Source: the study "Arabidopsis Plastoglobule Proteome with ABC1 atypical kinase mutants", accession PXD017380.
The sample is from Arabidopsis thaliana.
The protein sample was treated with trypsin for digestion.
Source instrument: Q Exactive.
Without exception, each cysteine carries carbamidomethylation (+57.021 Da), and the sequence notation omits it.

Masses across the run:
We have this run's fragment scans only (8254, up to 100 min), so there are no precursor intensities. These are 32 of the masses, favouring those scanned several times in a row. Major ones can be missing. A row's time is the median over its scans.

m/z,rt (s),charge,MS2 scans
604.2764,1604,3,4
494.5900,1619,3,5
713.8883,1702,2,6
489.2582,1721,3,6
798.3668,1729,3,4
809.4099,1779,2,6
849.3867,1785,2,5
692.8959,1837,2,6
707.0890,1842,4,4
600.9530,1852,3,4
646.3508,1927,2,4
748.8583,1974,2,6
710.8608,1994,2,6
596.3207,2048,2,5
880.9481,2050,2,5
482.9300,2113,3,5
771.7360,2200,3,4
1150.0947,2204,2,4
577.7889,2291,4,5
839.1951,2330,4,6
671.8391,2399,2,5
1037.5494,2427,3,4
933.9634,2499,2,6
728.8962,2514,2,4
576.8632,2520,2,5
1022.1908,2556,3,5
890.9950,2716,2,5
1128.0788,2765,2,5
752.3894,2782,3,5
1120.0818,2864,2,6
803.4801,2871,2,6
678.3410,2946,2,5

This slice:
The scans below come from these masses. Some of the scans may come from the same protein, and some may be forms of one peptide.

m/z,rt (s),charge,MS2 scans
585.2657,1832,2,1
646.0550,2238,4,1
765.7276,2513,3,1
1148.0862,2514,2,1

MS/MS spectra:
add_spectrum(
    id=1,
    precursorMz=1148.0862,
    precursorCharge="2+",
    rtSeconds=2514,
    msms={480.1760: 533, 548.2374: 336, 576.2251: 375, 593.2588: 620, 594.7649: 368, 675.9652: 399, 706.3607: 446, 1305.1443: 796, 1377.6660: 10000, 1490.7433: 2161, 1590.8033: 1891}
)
Candidate peptides:
1. NSYDLIVLPGGLGGAEAFASSEK - 0.60
From: Protein DJ-1 homolog B (DJ1B, Q9MAH3), if the peptide is right
Assignments:
1377.67	y15
1490.74	y16
593.26	b5
480.18	b4
576.23	b5-NH3

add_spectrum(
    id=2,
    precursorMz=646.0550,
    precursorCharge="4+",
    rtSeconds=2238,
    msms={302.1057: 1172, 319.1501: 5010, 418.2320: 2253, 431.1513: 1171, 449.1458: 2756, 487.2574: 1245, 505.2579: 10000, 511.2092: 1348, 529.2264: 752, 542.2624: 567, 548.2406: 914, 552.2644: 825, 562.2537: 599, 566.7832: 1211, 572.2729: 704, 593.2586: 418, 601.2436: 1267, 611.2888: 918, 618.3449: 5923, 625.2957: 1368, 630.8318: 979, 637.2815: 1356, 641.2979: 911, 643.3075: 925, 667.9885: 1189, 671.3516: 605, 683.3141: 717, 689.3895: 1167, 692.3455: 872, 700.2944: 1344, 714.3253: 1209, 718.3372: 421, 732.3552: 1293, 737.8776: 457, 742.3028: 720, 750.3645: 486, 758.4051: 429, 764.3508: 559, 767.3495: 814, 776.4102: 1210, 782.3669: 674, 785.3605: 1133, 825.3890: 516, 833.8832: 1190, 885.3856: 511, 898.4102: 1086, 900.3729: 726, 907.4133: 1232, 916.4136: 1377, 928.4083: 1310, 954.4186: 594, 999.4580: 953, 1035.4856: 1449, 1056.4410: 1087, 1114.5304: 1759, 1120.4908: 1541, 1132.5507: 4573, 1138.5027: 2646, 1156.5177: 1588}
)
Candidate peptides:
1. YDSTLGIFDADVKPSGDSALSVDGK with an aluminium ion in place of three protons (+23.958 Da); the site is not settled - 0.90
From: Glyceraldehyde-3-phosphate dehydrogenase GAPA2, chloroplastic (GAPA2, Q9LPW0)
Assignments:
505.26	y5
618.34	y6
1132.55	y12
418.23	y4
1114.53	y12-H2O
1035.49	y11
916.41	y18²⁺
637.28	b6
732.36	b7-H2O
487.26	y5-H2O
907.41	y18-H2O²⁺
566.78	y12²⁺
776.41	y8
833.88	y17-H2O²⁺
667.99	y20³⁺
689.39	y7
785.36	y16²⁺
630.83	y13²⁺
611.29	y18³⁺
671.35	y14-H2O²⁺
562.25	y17³⁺
750.36	b7
758.41	y8-H2O

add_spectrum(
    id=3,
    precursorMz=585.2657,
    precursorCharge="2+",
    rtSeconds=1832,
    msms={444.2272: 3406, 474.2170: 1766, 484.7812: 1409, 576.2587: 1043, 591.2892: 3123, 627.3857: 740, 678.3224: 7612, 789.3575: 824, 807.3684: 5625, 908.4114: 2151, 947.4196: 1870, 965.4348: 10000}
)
Candidate peptides:
1. GFGTESFGPDR - 0.99
From: Pyruvate dehydrogenase E1 component subunit alpha-1, mitochondrial (E1 ALPHA, P52901)
Assignments:
965.43	y9
678.32	y6
807.37	y7
444.23	y4
591.29	y5
908.41	y8
947.42	y9-H2O
474.22	y9-H2O²⁺
576.26	prec-H2O²⁺
789.36	y7-H2O

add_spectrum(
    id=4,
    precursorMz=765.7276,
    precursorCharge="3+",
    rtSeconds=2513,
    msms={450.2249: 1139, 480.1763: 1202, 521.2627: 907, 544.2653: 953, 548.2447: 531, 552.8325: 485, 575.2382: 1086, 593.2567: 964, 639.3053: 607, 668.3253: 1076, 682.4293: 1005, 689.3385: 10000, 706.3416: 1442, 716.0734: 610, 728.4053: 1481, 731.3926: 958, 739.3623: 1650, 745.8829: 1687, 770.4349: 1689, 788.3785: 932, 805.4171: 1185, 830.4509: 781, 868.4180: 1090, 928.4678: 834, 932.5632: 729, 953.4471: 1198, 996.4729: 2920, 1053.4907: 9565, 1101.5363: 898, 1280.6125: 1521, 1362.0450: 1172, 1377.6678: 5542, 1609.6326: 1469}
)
Candidate peptides:
1. NSYDLIVLPGGLGGAEAFASSEK - 0.99
From: Protein DJ-1 homolog B (DJ1B, Q9MAH3)
Assignments:
689.34	y15²⁺
1053.49	y11
1377.67	y15
996.47	y10
745.88	y16²⁺
739.36	y7
1280.61	y14
706.34	b6
480.18	b4
805.42	b7
450.22	y4
868.42	y8
575.24	b5-H2O
668.33	y6
593.26	b5
788.38	b7-NH3
521.26	y5

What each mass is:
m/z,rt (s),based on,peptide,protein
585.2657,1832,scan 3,GFGTESFGPDR,E1 ALPHA
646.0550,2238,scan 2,YDSTLGIFDADVKPSGDSALSVDGK with an aluminium ion in place of three protons (+23.958 Da) (unlocalised),GAPA2
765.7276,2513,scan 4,NSYDLIVLPGGLGGAEAFASSEK,DJ1B
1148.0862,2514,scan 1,NSYDLIVLPGGLGGAEAFASSEK (uncertain),"DJ1B, if the peptide is right"